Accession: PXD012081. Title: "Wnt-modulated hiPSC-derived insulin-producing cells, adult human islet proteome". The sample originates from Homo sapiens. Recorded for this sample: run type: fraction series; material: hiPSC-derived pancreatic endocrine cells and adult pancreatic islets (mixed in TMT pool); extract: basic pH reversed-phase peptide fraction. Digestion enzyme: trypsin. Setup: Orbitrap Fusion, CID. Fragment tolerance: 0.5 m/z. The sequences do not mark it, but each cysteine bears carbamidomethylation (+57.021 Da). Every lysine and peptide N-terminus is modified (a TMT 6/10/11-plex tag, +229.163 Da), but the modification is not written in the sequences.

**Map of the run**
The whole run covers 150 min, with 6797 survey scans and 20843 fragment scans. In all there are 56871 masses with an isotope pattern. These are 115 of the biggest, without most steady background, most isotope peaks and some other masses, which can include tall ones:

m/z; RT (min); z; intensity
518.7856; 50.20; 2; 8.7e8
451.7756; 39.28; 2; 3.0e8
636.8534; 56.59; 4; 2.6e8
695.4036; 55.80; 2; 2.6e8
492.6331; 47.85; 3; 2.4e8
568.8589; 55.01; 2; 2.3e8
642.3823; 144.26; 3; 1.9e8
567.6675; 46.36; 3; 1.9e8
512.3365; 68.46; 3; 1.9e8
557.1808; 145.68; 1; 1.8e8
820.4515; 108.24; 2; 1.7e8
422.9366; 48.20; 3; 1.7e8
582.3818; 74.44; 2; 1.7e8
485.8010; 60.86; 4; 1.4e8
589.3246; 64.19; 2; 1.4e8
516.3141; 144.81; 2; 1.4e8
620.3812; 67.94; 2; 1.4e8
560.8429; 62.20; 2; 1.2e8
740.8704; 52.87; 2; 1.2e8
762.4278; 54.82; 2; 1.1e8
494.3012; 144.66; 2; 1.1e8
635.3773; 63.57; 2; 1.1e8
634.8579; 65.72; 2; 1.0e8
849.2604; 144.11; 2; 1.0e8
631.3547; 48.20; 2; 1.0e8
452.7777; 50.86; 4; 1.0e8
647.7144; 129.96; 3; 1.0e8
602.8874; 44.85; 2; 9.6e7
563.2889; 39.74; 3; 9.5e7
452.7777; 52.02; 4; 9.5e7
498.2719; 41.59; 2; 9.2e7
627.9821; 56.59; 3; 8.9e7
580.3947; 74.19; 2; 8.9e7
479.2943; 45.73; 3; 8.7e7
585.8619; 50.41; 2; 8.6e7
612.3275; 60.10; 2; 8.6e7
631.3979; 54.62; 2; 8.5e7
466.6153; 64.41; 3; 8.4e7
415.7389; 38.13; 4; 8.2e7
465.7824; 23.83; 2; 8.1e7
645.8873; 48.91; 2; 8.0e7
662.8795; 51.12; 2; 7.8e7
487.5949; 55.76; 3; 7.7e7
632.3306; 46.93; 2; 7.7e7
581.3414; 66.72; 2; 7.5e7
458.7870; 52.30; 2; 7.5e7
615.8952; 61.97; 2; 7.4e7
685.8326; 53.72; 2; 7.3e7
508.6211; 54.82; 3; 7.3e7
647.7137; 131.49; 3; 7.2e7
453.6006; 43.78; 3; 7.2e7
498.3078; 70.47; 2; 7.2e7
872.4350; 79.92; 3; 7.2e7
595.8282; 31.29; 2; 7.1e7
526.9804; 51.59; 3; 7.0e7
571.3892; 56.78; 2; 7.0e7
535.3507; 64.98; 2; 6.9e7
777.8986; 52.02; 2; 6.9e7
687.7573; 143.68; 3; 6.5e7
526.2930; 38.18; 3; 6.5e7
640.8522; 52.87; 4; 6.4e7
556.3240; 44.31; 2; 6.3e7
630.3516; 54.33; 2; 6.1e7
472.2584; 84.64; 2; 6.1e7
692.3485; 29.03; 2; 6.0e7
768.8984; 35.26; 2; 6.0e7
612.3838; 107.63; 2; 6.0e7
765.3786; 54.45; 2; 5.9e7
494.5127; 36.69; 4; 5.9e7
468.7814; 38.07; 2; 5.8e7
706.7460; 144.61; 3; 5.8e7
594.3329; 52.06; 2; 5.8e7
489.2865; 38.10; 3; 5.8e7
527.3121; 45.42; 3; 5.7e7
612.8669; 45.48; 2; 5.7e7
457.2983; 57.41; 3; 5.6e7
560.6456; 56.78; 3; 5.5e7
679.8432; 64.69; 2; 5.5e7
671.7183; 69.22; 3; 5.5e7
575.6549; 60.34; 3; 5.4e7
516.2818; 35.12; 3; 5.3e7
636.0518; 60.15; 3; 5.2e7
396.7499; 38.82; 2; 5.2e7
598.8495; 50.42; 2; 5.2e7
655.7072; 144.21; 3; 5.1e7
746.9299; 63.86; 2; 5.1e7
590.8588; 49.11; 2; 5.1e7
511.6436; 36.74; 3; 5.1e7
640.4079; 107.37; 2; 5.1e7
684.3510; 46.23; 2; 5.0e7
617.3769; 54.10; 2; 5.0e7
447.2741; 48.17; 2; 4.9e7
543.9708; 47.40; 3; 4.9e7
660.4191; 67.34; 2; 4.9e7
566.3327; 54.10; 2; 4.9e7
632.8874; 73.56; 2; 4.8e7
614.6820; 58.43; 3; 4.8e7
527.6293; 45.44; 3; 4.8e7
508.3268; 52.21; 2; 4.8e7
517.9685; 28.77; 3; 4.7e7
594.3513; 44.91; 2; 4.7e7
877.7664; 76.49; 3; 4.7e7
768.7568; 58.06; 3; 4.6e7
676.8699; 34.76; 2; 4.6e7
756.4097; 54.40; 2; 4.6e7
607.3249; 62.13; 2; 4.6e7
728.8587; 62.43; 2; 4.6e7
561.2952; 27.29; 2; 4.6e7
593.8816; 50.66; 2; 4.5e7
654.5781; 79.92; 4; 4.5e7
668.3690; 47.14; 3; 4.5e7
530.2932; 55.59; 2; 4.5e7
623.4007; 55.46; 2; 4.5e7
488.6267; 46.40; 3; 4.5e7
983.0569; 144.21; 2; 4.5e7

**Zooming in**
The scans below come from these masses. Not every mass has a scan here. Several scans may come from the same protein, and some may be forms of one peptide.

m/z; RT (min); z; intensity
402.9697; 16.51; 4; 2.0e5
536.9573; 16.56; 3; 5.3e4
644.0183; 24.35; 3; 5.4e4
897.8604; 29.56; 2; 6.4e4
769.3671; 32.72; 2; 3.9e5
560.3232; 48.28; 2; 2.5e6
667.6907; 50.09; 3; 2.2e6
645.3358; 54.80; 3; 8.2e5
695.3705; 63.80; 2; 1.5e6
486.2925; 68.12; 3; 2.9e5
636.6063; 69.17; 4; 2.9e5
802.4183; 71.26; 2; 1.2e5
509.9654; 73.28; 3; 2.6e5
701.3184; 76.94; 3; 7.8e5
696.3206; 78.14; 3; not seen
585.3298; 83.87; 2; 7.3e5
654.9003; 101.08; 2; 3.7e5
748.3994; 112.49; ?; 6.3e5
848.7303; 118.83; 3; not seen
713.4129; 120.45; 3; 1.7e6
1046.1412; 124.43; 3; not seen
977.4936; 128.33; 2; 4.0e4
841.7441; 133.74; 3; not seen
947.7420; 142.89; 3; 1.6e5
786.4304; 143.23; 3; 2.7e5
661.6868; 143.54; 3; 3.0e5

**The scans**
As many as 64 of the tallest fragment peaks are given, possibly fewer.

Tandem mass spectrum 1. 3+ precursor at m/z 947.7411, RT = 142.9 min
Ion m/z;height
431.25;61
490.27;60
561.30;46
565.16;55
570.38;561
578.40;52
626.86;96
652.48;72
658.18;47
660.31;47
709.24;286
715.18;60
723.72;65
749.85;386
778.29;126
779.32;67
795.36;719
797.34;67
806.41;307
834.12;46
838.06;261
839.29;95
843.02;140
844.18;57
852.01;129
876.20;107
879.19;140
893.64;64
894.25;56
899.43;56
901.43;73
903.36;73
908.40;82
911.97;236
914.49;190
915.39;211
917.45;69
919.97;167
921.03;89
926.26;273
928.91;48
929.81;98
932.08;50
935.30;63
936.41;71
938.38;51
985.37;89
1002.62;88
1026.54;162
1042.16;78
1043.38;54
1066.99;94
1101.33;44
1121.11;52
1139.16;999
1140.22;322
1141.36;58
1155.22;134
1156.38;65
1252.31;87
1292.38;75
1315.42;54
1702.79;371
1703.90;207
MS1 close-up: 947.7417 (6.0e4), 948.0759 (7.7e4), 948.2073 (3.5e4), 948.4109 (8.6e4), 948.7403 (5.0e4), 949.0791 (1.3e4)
Explained peaks: 565.16 -> y4 | 709.24 -> y6 | 838.06 -> y7 | 985.37 -> y8 | 1042.16 -> y9 | 570.38 -> y10²⁺ | 1252.31 -> y11 | 626.86 -> y11²⁺ | 908.40 -> y15²⁺ | 778.29 -> b5 | 879.19 -> b6 | 1026.54 -> b7 | 1155.22 -> b8 | 1315.42 -> b9 | 795.36 -> b11²⁺ | 1702.79 -> b12 | 852.01 -> b12²⁺ | 928.91 -> b14²⁺ | 1002.62 -> b15²⁺ | 1066.99 -> b16²⁺ | 919.97 -> b14-H2O²⁺ | 431.25 -> a2 | 1139.16 -> y10 or b18²⁺ | 779.32 -> b5 M+1 | 1156.38 -> b8 M+1 | 1703.90 -> b12 M+1
Top candidate: QTGDFTFECNCLPGFEGSTCER
P(correct): 0.99
From: Neurogenic locus notch homolog protein 2 (NOTCH2, Q04721)

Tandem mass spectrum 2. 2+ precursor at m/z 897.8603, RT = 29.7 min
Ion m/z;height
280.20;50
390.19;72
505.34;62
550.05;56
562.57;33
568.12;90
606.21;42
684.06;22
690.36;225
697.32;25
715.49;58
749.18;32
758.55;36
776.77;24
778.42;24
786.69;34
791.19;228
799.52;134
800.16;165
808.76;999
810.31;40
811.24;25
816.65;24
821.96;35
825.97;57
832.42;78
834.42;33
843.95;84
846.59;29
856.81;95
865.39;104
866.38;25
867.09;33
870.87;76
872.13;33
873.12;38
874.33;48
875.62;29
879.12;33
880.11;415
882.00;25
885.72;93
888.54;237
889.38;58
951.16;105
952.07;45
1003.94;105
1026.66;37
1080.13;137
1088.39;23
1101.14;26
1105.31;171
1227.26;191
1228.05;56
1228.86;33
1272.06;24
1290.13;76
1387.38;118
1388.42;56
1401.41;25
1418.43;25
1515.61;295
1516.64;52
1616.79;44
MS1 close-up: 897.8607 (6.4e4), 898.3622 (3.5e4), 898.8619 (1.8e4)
Explained peaks: 568.12 -> y4 | 843.95 -> y6 | 1003.94 -> y7 | 1105.31 -> y8 | 1290.13 -> y10 | 1418.43 -> y11 | 690.36 -> b4 | 791.19 -> b5 | 951.16 -> b6 | 1080.13 -> b7 | 1227.26 -> b8 | 1387.38 -> b9 | 1515.61 -> b10 | 550.05 -> y4-H2O | 825.97 -> y6-H2O | 888.54 -> p-H2O²⁺ | 952.07 -> b6 M+1 | 1388.42 -> b9 M+1 | 1516.64 -> b10 M+1
Top candidate: FQGQTCEM(ox)CQTC
P(correct): 0.99
From: Integrin beta-1 (ITGB1, P05556)

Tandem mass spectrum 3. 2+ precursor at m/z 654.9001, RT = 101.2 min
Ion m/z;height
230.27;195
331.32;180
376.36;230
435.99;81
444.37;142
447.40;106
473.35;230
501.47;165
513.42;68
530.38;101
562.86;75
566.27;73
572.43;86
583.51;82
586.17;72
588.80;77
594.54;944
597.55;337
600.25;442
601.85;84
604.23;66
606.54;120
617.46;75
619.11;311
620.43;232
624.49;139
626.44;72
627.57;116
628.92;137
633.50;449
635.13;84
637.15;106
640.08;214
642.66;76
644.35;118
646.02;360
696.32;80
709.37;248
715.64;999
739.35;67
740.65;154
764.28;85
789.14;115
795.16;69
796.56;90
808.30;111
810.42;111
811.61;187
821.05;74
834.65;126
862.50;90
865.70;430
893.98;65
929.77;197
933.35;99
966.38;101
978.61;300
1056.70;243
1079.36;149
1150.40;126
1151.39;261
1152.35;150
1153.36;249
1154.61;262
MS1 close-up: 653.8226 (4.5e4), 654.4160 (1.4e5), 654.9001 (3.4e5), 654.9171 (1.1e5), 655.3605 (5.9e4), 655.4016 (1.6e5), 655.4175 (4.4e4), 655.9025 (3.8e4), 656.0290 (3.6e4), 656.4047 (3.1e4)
Explained peaks: 376.36 -> y1 | 447.40 -> y2 | 594.54 -> y3 | 709.37 -> y4 | 865.70 -> y6 | 978.61 -> y7 | 331.32 -> b1 | 444.37 -> b2 | 501.47 -> b3 | 600.25 -> b4 | 715.64 -> b5 | 862.50 -> b6 | 473.35 -> a3 | 646.02 -> p-H2O²⁺
Top candidate: TIGVDFAK
P(correct): 0.99
From: RNA-binding protein 5 (RBM5, P52756)

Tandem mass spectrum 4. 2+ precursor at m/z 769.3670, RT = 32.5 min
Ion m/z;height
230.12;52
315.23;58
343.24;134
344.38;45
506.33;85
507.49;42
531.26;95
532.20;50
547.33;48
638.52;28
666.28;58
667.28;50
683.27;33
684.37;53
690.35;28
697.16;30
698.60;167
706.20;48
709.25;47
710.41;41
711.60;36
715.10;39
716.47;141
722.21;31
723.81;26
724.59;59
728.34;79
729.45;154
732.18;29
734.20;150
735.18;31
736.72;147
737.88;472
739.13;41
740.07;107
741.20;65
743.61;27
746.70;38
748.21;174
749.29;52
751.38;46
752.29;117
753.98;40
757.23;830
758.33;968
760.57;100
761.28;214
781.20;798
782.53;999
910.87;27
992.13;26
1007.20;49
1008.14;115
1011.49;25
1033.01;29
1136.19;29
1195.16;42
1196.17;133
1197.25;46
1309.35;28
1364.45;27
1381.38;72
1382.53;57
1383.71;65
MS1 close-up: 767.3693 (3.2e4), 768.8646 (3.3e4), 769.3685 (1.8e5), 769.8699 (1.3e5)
Explained peaks: 531.26 -> y4 | 757.23 -> y6 | 343.24 -> b1 | 506.33 -> b2 | 666.28 -> b3 | 781.20 -> b4 | 315.23 -> a1 | 760.57 -> p-H2O²⁺ | 761.28 -> p-NH3²⁺
Top candidate: IYCDPEQNNR
P(correct): 0.98
From: Collagen alpha-1(XXI) chain (COL21A1, Q96P44)

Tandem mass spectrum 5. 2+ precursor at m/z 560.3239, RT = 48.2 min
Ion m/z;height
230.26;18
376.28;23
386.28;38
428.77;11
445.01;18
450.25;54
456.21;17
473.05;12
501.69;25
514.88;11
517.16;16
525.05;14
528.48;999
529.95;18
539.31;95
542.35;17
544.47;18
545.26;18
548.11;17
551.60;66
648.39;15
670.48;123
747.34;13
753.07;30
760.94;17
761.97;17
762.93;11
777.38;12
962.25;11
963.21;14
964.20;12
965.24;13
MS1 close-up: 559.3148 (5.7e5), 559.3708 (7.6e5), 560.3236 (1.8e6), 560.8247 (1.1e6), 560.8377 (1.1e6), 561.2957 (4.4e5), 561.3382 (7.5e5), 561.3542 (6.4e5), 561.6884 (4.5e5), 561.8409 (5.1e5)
Explained peaks: 450.25 -> y3 | 670.48 -> b4 | 551.60 -> p-H2O²⁺
Top candidate: LLVDQM(ox)R
P(correct): 0.90
From: Integrator complex subunit 8 (INTS8, Q75QN2)

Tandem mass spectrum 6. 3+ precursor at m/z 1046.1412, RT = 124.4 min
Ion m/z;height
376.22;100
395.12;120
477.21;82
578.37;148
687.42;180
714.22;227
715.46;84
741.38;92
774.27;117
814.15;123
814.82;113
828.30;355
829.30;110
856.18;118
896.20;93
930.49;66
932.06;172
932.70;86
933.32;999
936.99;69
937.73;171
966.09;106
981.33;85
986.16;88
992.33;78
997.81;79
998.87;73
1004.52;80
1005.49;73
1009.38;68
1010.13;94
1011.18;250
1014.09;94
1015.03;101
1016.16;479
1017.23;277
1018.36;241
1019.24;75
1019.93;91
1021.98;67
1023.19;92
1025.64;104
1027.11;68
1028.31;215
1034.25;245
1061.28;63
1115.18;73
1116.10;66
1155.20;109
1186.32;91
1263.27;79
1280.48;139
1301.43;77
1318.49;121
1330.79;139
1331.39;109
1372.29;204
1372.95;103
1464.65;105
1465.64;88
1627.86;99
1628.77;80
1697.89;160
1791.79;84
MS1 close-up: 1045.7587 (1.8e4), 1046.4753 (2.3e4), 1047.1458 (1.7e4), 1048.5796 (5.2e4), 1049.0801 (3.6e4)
Explained peaks: 376.22 -> y1 | 477.21 -> y2 | 578.37 -> y3 | 741.38 -> y4 | 856.18 -> y5 | 1016.16 -> y6 | 1115.18 -> y7 | 1186.32 -> y8 | 1155.20 -> y16²⁺ | 714.22 -> b5 | 828.30 -> b6 | 1301.43 -> b10 | 1464.65 -> b11 | 814.15 -> b12²⁺ | 896.20 -> b13²⁺ | 1011.18 -> b15²⁺ | 1061.28 -> b16²⁺ | 1280.48 -> b19²⁺ | 1330.79 -> b20²⁺ | 829.30 -> b6 M+1 | 1017.23 -> y6 M+1 | 1465.64 -> b11 M+1
Top candidate: QEGAVNPESCYYYCAVCDYTTK
P(correct): 0.99
From: Zinc finger homeobox protein 4 (ZFHX4, Q86UP3)

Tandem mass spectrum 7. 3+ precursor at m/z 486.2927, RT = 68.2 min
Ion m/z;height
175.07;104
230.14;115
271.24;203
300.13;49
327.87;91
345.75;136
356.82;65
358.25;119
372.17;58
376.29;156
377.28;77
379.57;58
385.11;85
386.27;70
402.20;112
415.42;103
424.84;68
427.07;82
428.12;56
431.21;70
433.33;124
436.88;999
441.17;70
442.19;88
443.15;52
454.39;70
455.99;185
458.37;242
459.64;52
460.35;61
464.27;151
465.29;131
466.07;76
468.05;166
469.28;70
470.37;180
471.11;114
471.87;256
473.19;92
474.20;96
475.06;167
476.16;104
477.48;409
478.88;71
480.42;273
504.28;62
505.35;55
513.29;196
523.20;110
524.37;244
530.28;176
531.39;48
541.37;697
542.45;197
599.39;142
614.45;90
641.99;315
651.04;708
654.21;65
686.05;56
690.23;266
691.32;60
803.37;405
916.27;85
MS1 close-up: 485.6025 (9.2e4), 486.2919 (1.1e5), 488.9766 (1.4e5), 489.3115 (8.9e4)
Explained peaks: 175.07 -> y1 | 541.37 -> y4 | 271.24 -> y4²⁺ | 654.21 -> y5 | 327.87 -> y5²⁺ | 464.27 -> y7²⁺ | 431.21 -> b2 | 530.28 -> b3 | 690.23 -> b4 | 803.37 -> b5 | 402.20 -> b5²⁺ | 641.99 -> b9²⁺ | 524.37 -> y4-NH3 | 513.29 -> b3-NH3 | 480.42 -> p-H2O³⁺ | 531.39 -> b3 M+1 | 542.45 -> y4 M+1 | 691.32 -> b4 M+1
Top candidate: NSVCIIPLRR
P(correct): 0.99
From: U3 small nucleolar RNA-interacting protein 2 (RRP9, O43818)

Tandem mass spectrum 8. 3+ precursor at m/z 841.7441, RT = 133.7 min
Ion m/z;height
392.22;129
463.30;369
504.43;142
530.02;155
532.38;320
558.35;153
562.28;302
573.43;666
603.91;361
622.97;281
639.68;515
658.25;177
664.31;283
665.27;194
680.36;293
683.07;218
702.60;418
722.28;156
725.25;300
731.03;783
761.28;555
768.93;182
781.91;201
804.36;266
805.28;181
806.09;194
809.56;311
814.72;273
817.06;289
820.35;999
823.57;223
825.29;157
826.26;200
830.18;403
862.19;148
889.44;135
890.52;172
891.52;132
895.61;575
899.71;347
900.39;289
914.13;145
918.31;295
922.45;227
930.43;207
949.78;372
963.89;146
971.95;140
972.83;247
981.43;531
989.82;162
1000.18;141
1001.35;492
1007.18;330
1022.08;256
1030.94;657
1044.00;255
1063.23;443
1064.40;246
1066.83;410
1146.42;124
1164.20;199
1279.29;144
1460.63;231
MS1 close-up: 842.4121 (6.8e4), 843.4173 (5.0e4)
Explained peaks: 392.22 -> y3 | 463.30 -> y4 | 562.28 -> y5 | 725.25 -> y6 | 1063.23 -> y9 | 532.38 -> y9²⁺ | 930.43 -> b6 | 1001.35 -> b7 | 680.36 -> b10²⁺ | 1460.63 -> b11 | 731.03 -> b11²⁺ | 899.71 -> b14²⁺ | 981.43 -> b15²⁺ | 1030.94 -> b16²⁺ | 1066.83 -> b17²⁺ | 1146.42 -> b18²⁺ | 820.35 -> y7-H2O | 1022.08 -> b16-H2O²⁺ | 1064.40 -> y9 M+1
Top candidate: CQIADLANEDTPQLYVACGR
P(correct): 0.99
From: Splicing factor 3B subunit 3 (SF3B3, Q15393)

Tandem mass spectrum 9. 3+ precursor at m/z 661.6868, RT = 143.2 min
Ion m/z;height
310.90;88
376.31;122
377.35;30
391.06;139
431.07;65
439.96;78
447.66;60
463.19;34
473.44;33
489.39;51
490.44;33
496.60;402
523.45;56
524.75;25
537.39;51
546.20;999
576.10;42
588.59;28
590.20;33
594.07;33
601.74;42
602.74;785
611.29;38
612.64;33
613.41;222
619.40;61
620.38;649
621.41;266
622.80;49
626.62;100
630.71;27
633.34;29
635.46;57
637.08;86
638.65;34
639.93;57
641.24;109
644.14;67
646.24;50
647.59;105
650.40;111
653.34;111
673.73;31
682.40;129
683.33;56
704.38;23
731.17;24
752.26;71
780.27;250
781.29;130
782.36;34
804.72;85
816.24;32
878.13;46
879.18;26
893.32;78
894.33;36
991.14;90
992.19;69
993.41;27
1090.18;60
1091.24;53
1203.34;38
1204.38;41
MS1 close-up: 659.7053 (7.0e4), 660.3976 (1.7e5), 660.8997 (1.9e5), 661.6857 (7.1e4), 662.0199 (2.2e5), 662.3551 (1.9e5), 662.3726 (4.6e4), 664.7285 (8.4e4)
Explained peaks: 376.31 -> y1 | 620.38 -> y3 | 310.90 -> y3²⁺ | 780.27 -> y4 | 391.06 -> y4²⁺ | 893.32 -> y5 | 878.13 -> b6 | 991.14 -> b7 | 546.20 -> b8²⁺ | 1203.34 -> b9 | 602.74 -> b9²⁺ | 682.40 -> b10²⁺ | 804.72 -> b12²⁺ | 496.60 -> y6²⁺ or b7²⁺ | 377.35 -> y1 M+1 | 621.41 -> y3 M+1 | 781.29 -> y4 M+1 | 879.18 -> b6 M+1 | 894.33 -> y5 M+1 | 992.19 -> b7 M+1
Top candidate: DSCNTALVLCPFK
P(correct): 0.99
From: TNF receptor-associated factor 4 (TRAF4, Q9BUZ4)

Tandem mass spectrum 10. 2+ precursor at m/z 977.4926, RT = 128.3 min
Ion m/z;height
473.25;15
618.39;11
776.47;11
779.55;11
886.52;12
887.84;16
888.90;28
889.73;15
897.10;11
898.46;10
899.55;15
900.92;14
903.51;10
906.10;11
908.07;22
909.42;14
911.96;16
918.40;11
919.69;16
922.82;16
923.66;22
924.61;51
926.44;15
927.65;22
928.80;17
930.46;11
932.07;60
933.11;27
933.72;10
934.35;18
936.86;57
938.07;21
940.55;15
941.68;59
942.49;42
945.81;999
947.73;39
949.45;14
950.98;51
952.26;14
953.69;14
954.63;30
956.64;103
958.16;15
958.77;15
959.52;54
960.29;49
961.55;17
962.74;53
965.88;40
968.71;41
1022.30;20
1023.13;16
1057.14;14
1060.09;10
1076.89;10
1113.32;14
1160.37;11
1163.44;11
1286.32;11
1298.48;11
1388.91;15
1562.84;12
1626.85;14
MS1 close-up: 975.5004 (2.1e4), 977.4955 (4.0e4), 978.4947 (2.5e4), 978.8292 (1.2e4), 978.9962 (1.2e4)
Explained peaks: 908.07 -> y7 | 932.07 -> b7 | 933.11 -> b7 M+1
Top candidate: VASGICDNLLTCVM(ox)R
P(correct): 0.60
Not ruled out: none of these, probability 0.40
From: Phosphopantothenoylcysteine decarboxylase (PPCDC, Q96CD2), if the peptide is right

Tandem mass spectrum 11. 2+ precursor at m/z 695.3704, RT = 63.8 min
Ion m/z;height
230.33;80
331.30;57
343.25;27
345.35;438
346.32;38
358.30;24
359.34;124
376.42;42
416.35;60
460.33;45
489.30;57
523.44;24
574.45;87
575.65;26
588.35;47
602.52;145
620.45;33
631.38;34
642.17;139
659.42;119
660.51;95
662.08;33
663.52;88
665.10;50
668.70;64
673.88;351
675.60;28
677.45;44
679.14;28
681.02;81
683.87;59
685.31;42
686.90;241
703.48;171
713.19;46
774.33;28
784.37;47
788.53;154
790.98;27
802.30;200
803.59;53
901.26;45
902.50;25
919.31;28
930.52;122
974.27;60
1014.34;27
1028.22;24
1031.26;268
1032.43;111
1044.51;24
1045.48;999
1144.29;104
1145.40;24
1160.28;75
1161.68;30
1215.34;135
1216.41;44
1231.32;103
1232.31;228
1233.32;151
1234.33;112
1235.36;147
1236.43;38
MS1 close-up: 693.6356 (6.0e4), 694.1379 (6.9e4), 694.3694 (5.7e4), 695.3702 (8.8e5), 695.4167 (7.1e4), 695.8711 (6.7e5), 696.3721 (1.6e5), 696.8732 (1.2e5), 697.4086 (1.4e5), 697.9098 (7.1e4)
Explained peaks: 345.35 -> y3 | 460.33 -> y4 | 588.35 -> y5 | 788.53 -> y7 | 1031.26 -> y9 | 359.34 -> b1 | 416.35 -> b2 | 602.52 -> b3 | 703.48 -> b4 | 802.30 -> b5 | 930.52 -> b6 | 1045.48 -> b7 | 685.31 -> b4-H2O | 784.37 -> b5-H2O | 331.30 -> a1 | 574.45 -> a3 | 1032.43 -> y9 M+1
Top candidate: EGWTVQDVAR
P(correct): 0.99
From: Paraneoplastic antigen Ma1 (PNMA1, Q8ND90)

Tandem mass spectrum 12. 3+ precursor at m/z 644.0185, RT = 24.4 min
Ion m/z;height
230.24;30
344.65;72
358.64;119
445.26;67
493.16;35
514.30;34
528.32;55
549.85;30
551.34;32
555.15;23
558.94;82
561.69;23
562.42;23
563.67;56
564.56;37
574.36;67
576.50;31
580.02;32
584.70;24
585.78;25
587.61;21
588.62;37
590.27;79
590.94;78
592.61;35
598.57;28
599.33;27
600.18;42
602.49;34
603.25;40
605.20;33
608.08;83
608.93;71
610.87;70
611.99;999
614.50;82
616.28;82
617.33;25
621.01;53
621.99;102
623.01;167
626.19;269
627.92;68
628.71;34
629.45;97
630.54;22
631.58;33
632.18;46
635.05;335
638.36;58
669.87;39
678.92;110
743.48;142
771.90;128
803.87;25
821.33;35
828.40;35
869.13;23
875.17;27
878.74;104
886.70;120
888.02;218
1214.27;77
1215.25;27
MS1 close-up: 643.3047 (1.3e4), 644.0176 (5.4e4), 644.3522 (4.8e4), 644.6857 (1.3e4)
Explained peaks: 445.26 -> y4 | 574.36 -> y5 | 608.08 -> y13²⁺ | 587.61 -> b1 | 358.64 -> b2²⁺ | 528.32 -> b7²⁺ | 614.50 -> b9²⁺ | 678.92 -> b10²⁺ | 743.48 -> b11²⁺ | 771.90 -> b12²⁺ | 878.74 -> b14²⁺
Top candidate: KEPGGGAATEEGVNR
P(correct): 0.99
From: Serine/threonine-protein kinase greatwall (MASTL, Q96GX5)

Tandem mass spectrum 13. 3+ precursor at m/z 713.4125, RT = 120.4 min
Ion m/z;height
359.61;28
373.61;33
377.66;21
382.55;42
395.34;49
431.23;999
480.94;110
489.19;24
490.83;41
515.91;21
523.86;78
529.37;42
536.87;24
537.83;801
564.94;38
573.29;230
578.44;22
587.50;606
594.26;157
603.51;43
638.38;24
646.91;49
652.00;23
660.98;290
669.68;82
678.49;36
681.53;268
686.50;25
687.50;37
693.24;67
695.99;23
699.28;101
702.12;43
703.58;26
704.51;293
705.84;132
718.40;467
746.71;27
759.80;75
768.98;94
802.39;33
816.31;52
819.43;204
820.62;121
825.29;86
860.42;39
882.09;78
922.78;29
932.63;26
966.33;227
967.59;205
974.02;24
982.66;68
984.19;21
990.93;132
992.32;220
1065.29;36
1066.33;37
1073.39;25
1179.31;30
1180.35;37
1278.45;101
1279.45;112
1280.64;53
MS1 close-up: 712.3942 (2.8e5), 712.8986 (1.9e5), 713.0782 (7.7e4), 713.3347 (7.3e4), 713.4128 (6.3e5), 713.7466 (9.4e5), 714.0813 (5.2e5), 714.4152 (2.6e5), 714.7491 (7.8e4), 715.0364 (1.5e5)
Explained peaks: 603.51 -> y5 | 704.51 -> y6 | 819.43 -> y7 | 966.33 -> y8 | 1278.45 -> y11 | 587.50 -> b1 | 860.42 -> b4 | 431.23 -> b4²⁺ | 718.40 -> b9²⁺ | 825.29 -> b11²⁺ | 982.66 -> b14²⁺ | 820.62 -> y7 M+1
Top candidate: KGTDVNVFN(deam)TILTTR
P(correct): 0.98
From: Annexin A1 (ANXA1, P04083)

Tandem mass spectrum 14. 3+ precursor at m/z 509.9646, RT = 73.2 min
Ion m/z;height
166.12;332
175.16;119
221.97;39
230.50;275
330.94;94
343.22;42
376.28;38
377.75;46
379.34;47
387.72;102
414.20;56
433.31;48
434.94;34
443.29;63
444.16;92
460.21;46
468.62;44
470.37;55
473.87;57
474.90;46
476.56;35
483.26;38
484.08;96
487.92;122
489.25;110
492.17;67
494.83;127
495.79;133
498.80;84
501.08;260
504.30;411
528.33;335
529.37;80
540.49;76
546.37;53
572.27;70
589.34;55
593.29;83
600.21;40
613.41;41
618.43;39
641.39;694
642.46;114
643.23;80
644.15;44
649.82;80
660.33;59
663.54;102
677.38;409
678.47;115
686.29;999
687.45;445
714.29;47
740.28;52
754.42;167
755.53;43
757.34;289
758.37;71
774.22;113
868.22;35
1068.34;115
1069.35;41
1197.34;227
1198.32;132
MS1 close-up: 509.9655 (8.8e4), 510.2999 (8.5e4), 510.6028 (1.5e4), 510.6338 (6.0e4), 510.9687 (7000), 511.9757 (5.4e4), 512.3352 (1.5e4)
Explained peaks: 175.16 -> y1 | 166.12 -> y2²⁺ | 460.21 -> y3 | 230.50 -> y3²⁺ | 589.34 -> y4 | 660.33 -> y5 | 774.22 -> y6 | 387.72 -> y6²⁺ | 444.16 -> y7²⁺ | 501.08 -> y8²⁺ | 593.29 -> y10²⁺ | 343.22 -> b1 | 414.20 -> b2 | 528.33 -> b3 | 641.39 -> b4 | 754.42 -> b5 | 377.75 -> b5²⁺ | 470.37 -> b7²⁺ | 1068.34 -> b8 | 677.38 -> b10²⁺ | 572.27 -> y4-NH3 | 757.34 -> y6-NH3 | 330.94 -> y5²⁺ or y2 | 504.30 -> p-H2O³⁺ | 529.37 -> b3 M+1 | 642.46 -> b4 M+1 | 755.53 -> b5 M+1 | 758.37 -> y6-NH3 M+1 | 1069.35 -> b8 M+1
Top candidate: LANLINAEERR
P(correct): 0.99
From: DNA mismatch repair protein Msh6 (MSH6, P52701)

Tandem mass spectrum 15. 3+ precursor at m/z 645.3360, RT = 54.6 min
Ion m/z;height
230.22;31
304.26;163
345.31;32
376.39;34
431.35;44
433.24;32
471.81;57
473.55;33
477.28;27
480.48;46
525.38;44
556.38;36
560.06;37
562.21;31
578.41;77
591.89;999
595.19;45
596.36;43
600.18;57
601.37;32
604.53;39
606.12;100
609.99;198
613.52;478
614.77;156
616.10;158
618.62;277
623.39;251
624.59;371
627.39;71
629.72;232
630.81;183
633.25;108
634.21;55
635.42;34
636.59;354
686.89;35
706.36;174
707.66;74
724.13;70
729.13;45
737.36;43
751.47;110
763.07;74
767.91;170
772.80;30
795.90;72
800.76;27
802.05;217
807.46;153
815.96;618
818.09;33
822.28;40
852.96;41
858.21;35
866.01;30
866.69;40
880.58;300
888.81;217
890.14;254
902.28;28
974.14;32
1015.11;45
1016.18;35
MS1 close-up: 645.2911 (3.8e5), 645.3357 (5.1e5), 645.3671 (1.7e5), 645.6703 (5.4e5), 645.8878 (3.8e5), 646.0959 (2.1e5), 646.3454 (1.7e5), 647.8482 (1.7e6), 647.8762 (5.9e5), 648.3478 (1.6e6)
Explained peaks: 304.26 -> y2 | 433.24 -> y3 | 562.21 -> y4 | 614.77 -> y10²⁺ | 431.35 -> b2 | 578.41 -> b3 | 706.36 -> b4 | 751.47 -> b11²⁺ | 815.96 -> b12²⁺ | 880.58 -> b13²⁺ | 606.12 -> y10-H2O²⁺
Top candidate: NSFQPVNSLREEER
P(correct): 0.99
From: RNA-binding protein 5 (RBM5, P52756)

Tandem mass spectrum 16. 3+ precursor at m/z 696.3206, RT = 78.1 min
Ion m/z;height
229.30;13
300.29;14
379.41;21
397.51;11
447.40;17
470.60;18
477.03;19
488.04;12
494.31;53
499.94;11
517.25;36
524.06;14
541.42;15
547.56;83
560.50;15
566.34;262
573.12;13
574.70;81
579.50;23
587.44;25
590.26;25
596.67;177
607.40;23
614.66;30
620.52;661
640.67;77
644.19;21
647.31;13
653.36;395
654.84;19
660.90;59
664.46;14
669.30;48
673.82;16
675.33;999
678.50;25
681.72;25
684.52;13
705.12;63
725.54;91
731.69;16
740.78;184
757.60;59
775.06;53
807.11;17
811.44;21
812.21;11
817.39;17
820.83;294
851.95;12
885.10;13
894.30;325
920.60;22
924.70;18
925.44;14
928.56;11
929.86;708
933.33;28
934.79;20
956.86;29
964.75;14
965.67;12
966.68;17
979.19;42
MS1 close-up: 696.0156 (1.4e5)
Explained peaks: -
Top candidate: unassigned

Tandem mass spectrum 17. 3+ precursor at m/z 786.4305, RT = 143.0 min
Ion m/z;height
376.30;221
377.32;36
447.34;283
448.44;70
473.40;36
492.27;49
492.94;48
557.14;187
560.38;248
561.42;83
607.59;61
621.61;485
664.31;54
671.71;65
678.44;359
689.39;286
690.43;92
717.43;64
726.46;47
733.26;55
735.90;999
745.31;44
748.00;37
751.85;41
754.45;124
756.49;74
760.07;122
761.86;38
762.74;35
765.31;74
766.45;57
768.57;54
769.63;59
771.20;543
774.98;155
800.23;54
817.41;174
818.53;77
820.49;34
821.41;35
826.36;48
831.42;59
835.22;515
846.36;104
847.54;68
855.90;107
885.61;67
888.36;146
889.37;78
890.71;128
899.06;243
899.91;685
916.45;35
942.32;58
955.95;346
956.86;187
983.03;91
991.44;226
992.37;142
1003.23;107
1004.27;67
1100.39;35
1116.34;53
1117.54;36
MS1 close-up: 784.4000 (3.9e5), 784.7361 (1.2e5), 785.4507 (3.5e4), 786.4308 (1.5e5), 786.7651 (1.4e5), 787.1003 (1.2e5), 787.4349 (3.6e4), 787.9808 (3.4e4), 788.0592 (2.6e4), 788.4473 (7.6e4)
Explained peaks: 376.30 -> y1 | 447.34 -> y2 | 560.38 -> y3 | 689.39 -> y4 | 817.41 -> y5 | 888.36 -> y6 | 756.49 -> y11²⁺ | 717.43 -> b4 | 846.36 -> b5 | 621.61 -> b8²⁺ | 771.20 -> b11²⁺ | 835.22 -> b12²⁺ | 899.91 -> b13²⁺ | 955.95 -> b14²⁺ | 991.44 -> b15²⁺ | 377.32 -> y1 M+1 | 448.44 -> y2 M+1 | 561.42 -> y3 M+1 | 690.43 -> y4 M+1 | 818.53 -> y5 M+1 | 847.54 -> b5 M+1 | 889.37 -> y6 M+1
Top candidate: IQFVEHEELDAQELAK
P(correct): 0.99
From: Chondroitin sulfate synthase 1 (CHSY1, Q86X52)

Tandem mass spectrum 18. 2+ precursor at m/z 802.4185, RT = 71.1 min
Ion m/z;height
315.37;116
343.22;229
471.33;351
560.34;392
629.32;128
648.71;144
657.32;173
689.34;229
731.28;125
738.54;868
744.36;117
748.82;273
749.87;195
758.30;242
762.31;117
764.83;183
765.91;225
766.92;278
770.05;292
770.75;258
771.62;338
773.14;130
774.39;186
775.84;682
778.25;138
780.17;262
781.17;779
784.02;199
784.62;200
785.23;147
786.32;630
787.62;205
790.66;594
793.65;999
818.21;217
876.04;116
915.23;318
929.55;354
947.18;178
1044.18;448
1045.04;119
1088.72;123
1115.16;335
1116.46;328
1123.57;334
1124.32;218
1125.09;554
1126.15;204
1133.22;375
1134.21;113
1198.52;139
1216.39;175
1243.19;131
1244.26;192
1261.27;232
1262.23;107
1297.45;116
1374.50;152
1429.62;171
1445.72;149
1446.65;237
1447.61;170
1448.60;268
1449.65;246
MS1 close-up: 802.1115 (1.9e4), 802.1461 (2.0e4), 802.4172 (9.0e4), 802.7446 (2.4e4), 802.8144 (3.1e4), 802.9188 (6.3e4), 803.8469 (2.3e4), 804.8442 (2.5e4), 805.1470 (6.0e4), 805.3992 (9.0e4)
Explained peaks: 560.34 -> y5 | 689.34 -> y6 | 818.21 -> y7 | 947.18 -> y8 | 1133.22 -> y9 | 1261.27 -> y10 | 343.22 -> b1 | 471.33 -> b2 | 657.32 -> b3 | 786.32 -> b4 | 915.23 -> b5 | 1044.18 -> b6 | 1115.16 -> b7 | 1216.39 -> b8 | 1429.62 -> b10 | 1244.26 -> y10-NH3 | 1198.52 -> b8-H2O | 1297.45 -> b9-H2O | 629.32 -> a3 | 758.30 -> a4 | 793.65 -> p-H2O²⁺ | 1045.04 -> b6 M+1 | 1134.21 -> y9 M+1 | 1262.23 -> y10 M+1
Top candidate: LQWEEEATVNR
P(correct): 0.99
From: Nuclear factor of activated T-cells, cytoplasmic 4 (NFATC4, Q14934)

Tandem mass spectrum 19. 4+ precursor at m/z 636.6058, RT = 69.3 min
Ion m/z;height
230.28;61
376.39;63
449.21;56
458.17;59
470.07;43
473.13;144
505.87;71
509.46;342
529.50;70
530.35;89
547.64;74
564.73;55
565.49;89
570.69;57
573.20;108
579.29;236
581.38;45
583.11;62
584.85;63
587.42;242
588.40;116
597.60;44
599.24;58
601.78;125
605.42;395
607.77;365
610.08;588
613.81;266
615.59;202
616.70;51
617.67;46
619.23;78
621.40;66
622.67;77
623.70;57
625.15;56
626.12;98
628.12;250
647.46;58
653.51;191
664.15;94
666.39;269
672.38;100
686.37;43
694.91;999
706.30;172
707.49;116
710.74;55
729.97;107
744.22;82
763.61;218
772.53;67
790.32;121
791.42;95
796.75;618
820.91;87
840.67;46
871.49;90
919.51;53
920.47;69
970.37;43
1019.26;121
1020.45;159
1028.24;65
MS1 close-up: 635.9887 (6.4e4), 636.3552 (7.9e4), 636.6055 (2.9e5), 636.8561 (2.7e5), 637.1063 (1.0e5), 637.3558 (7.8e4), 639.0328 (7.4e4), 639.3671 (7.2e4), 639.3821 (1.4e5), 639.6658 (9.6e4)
Explained peaks: 376.39 -> y1 | 587.42 -> y3 | 529.50 -> y5²⁺ | 694.91 -> y8²⁺ | 509.46 -> y9³⁺ | 820.91 -> y10²⁺ | 871.49 -> y11²⁺ | 919.51 -> y12²⁺ | 706.30 -> b4 | 607.77 -> b9²⁺ | 664.15 -> b10²⁺ | 744.22 -> b11²⁺ | 473.13 -> y4²⁺ or y2-NH3 | 1019.26 -> b7 or b14-NH3²⁺ | 588.40 -> y3 M+1
Top candidate: QYNAPTDHGLCIKPNK
P(correct): 0.99
From: Growth factor receptor-bound protein 10 (GRB10, Q13322)

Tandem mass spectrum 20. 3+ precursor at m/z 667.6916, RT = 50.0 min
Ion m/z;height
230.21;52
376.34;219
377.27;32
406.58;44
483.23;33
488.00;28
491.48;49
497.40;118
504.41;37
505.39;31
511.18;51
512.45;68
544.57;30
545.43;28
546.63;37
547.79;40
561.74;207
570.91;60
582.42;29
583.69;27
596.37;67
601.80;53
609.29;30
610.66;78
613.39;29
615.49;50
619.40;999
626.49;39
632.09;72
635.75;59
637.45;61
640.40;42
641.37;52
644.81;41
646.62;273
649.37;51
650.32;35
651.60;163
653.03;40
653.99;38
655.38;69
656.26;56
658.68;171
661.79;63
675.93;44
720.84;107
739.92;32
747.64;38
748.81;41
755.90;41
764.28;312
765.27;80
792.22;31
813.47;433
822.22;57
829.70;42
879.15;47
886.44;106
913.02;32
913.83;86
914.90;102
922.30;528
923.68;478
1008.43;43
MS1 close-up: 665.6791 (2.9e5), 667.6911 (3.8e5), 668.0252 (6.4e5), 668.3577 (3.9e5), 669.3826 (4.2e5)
Explained peaks: 376.34 -> y1 | 491.48 -> y2 | 651.60 -> y3 | 764.28 -> y4 | 1008.43 -> y6 | 829.70 -> y9²⁺ | 497.40 -> b4²⁺ | 561.74 -> b5²⁺ | 619.40 -> b6²⁺ | 675.93 -> b7²⁺ | 813.47 -> b9²⁺ | 377.27 -> y1 M+1 | 765.27 -> y4 M+1
Top candidate: NYKEEDICDK
P(correct): 0.99
From: E3 ubiquitin-protein ligase SHPRH (SHPRH, Q149N8)

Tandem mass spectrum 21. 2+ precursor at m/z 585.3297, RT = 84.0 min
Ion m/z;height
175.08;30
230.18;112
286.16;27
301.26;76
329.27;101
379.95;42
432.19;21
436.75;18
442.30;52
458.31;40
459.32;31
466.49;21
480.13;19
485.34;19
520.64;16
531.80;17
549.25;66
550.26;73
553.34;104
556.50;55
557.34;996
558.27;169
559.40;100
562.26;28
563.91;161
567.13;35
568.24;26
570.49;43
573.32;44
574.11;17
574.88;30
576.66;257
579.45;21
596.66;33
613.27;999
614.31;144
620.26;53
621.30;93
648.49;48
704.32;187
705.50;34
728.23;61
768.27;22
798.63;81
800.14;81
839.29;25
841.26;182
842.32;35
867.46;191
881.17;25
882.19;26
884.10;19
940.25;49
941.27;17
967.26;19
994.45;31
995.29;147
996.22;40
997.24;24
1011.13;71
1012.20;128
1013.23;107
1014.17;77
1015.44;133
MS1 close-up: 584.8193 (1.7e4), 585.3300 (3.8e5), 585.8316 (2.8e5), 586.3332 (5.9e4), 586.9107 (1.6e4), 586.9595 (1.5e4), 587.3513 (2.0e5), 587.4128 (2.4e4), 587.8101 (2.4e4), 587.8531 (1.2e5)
Explained peaks: 175.08 -> y1 | 613.27 -> y4 | 728.23 -> y5 | 841.26 -> y6 | 329.27 -> b1 | 442.30 -> b2 | 557.34 -> b3 | 704.32 -> b4 | 867.46 -> b5 | 995.29 -> b6 | 286.16 -> y2-NH3 | 301.26 -> a1 | 558.27 -> b3 M+1 | 614.31 -> y4 M+1 | 705.50 -> b4 M+1 | 842.32 -> y6 M+1 | 996.22 -> b6 M+1
Top candidate: VLDFYQR
P(correct): 0.99
From: Transmembrane protein 94 (TMEM94, Q12767)

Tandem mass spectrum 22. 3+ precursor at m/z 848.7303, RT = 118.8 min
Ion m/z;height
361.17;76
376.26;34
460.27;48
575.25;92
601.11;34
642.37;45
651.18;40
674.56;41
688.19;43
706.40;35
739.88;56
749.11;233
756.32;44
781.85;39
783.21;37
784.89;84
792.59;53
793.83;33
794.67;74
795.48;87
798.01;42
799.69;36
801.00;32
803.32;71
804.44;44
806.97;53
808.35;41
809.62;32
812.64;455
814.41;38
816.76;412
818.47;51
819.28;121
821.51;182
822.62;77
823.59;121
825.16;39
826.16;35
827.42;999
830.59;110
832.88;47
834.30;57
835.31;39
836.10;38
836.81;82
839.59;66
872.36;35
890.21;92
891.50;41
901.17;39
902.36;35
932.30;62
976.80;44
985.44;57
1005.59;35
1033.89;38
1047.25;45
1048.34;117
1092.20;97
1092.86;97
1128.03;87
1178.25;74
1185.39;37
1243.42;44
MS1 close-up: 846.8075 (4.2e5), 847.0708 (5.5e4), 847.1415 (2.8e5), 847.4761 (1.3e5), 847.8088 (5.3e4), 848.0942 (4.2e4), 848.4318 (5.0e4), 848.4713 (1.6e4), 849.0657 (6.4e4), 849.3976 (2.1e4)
Explained peaks: 361.17 -> y3 | 460.27 -> y4 | 575.25 -> y5 | 803.32 -> y7 | 890.21 -> y8 | 1048.34 -> y10 | 706.40 -> b5 | 819.28 -> b6 | 932.30 -> b7 | 827.42 -> b14²⁺ | 985.44 -> b17²⁺ | 1092.86 -> b19²⁺ | 1128.03 -> b20²⁺ | 872.36 -> y8-H2O | 749.11 -> y14²⁺ or b12²⁺ | 804.44 -> y7 M+1
Top candidate: SQSSSLLDM(ox)GNMSASDLDVADR
P(correct): 0.50
Not ruled out: SQSSSLLDMGNM(ox)SASDLDVADR, probability 0.50
The fragments leave the site open.
From: Exocyst complex component 1 (EXOC1, Q9NV70)

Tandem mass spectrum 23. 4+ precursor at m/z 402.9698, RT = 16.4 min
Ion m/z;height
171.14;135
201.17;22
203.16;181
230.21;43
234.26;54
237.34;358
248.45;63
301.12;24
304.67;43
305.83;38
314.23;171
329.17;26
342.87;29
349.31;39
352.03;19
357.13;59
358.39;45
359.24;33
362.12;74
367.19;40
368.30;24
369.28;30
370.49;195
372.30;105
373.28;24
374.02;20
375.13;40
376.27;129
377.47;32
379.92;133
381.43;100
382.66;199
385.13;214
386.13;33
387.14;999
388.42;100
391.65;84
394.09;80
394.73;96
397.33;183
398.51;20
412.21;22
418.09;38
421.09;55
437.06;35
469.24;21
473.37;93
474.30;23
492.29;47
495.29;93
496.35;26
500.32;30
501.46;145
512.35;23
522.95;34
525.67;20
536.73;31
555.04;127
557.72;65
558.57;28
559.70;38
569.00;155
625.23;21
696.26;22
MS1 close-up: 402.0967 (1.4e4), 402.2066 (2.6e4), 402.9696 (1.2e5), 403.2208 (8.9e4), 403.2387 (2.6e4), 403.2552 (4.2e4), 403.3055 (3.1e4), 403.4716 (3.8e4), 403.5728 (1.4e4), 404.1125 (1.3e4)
Explained peaks: 376.27 -> y1 | 473.37 -> y2 | 237.34 -> y2²⁺ | 501.46 -> y6²⁺ | 372.30 -> y7³⁺ | 495.29 -> b2 | 569.00 -> b7²⁺ | 474.30 -> y2 M+1 | 496.35 -> b2 M+1
Top candidate: QHLEM(ox)DHPK
P(correct): 0.99
From: Kinetochore-associated protein 1 (KNTC1, P50748)

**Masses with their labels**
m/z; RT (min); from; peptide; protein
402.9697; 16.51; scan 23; QHLEM(ox)DHPK; KNTC1
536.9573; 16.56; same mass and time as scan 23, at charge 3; QHLEM(ox)DHPK; KNTC1
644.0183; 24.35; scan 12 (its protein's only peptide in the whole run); KEPGGGAATEEGVNR; MASTL (rests on one peptide)
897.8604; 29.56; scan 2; FQGQTCEM(ox)CQTC; ITGB1
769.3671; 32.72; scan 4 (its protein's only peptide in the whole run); IYCDPEQNNR; COL21A1 (rests on one peptide)
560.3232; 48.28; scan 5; LLVDQM(ox)R; INTS8
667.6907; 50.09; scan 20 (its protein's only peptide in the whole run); NYKEEDICDK; SHPRH (rests on one peptide)
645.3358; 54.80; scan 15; NSFQPVNSLREEER; RBM5
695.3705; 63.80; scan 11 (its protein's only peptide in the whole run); EGWTVQDVAR; PNMA1 (rests on one peptide)
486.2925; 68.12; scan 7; NSVCIIPLRR; RRP9
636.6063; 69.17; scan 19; QYNAPTDHGLCIKPNK; GRB10
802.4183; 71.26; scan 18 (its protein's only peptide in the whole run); LQWEEEATVNR; NFATC4 (rests on one peptide)
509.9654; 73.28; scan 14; LANLINAEERR; MSH6
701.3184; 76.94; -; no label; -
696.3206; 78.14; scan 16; no label; -
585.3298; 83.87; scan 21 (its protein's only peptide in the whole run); VLDFYQR; TMEM94 (rests on one peptide)
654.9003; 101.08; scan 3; TIGVDFAK; RBM5
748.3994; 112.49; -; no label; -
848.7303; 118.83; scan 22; SQSSSLLDM(ox)GNMSASDLDVADR (site uncertain); EXOC1
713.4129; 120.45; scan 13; KGTDVNVFN(deam)TILTTR; ANXA1
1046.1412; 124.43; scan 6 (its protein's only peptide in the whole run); QEGAVNPESCYYYCAVCDYTTK; ZFHX4 (rests on one peptide)
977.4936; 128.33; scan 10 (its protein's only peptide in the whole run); VASGICDNLLTCVM(ox)R (uncertain); PPCDC, if the peptide is right (rests on one peptide)
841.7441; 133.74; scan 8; CQIADLANEDTPQLYVACGR; SF3B3
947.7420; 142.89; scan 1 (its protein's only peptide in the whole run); QTGDFTFECNCLPGFEGSTCER; NOTCH2 (rests on one peptide)
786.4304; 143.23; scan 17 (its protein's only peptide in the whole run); IQFVEHEELDAQELAK; CHSY1 (rests on one peptide)
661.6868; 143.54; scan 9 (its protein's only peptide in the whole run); DSCNTALVLCPFK; TRAF4 (rests on one peptide)

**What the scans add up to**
- Scans 3 and 15: 2 peptides of RNA-binding protein 5 (RBM5, P52756). These scans cover residues 307-314 and 560-573 of its 815 residues.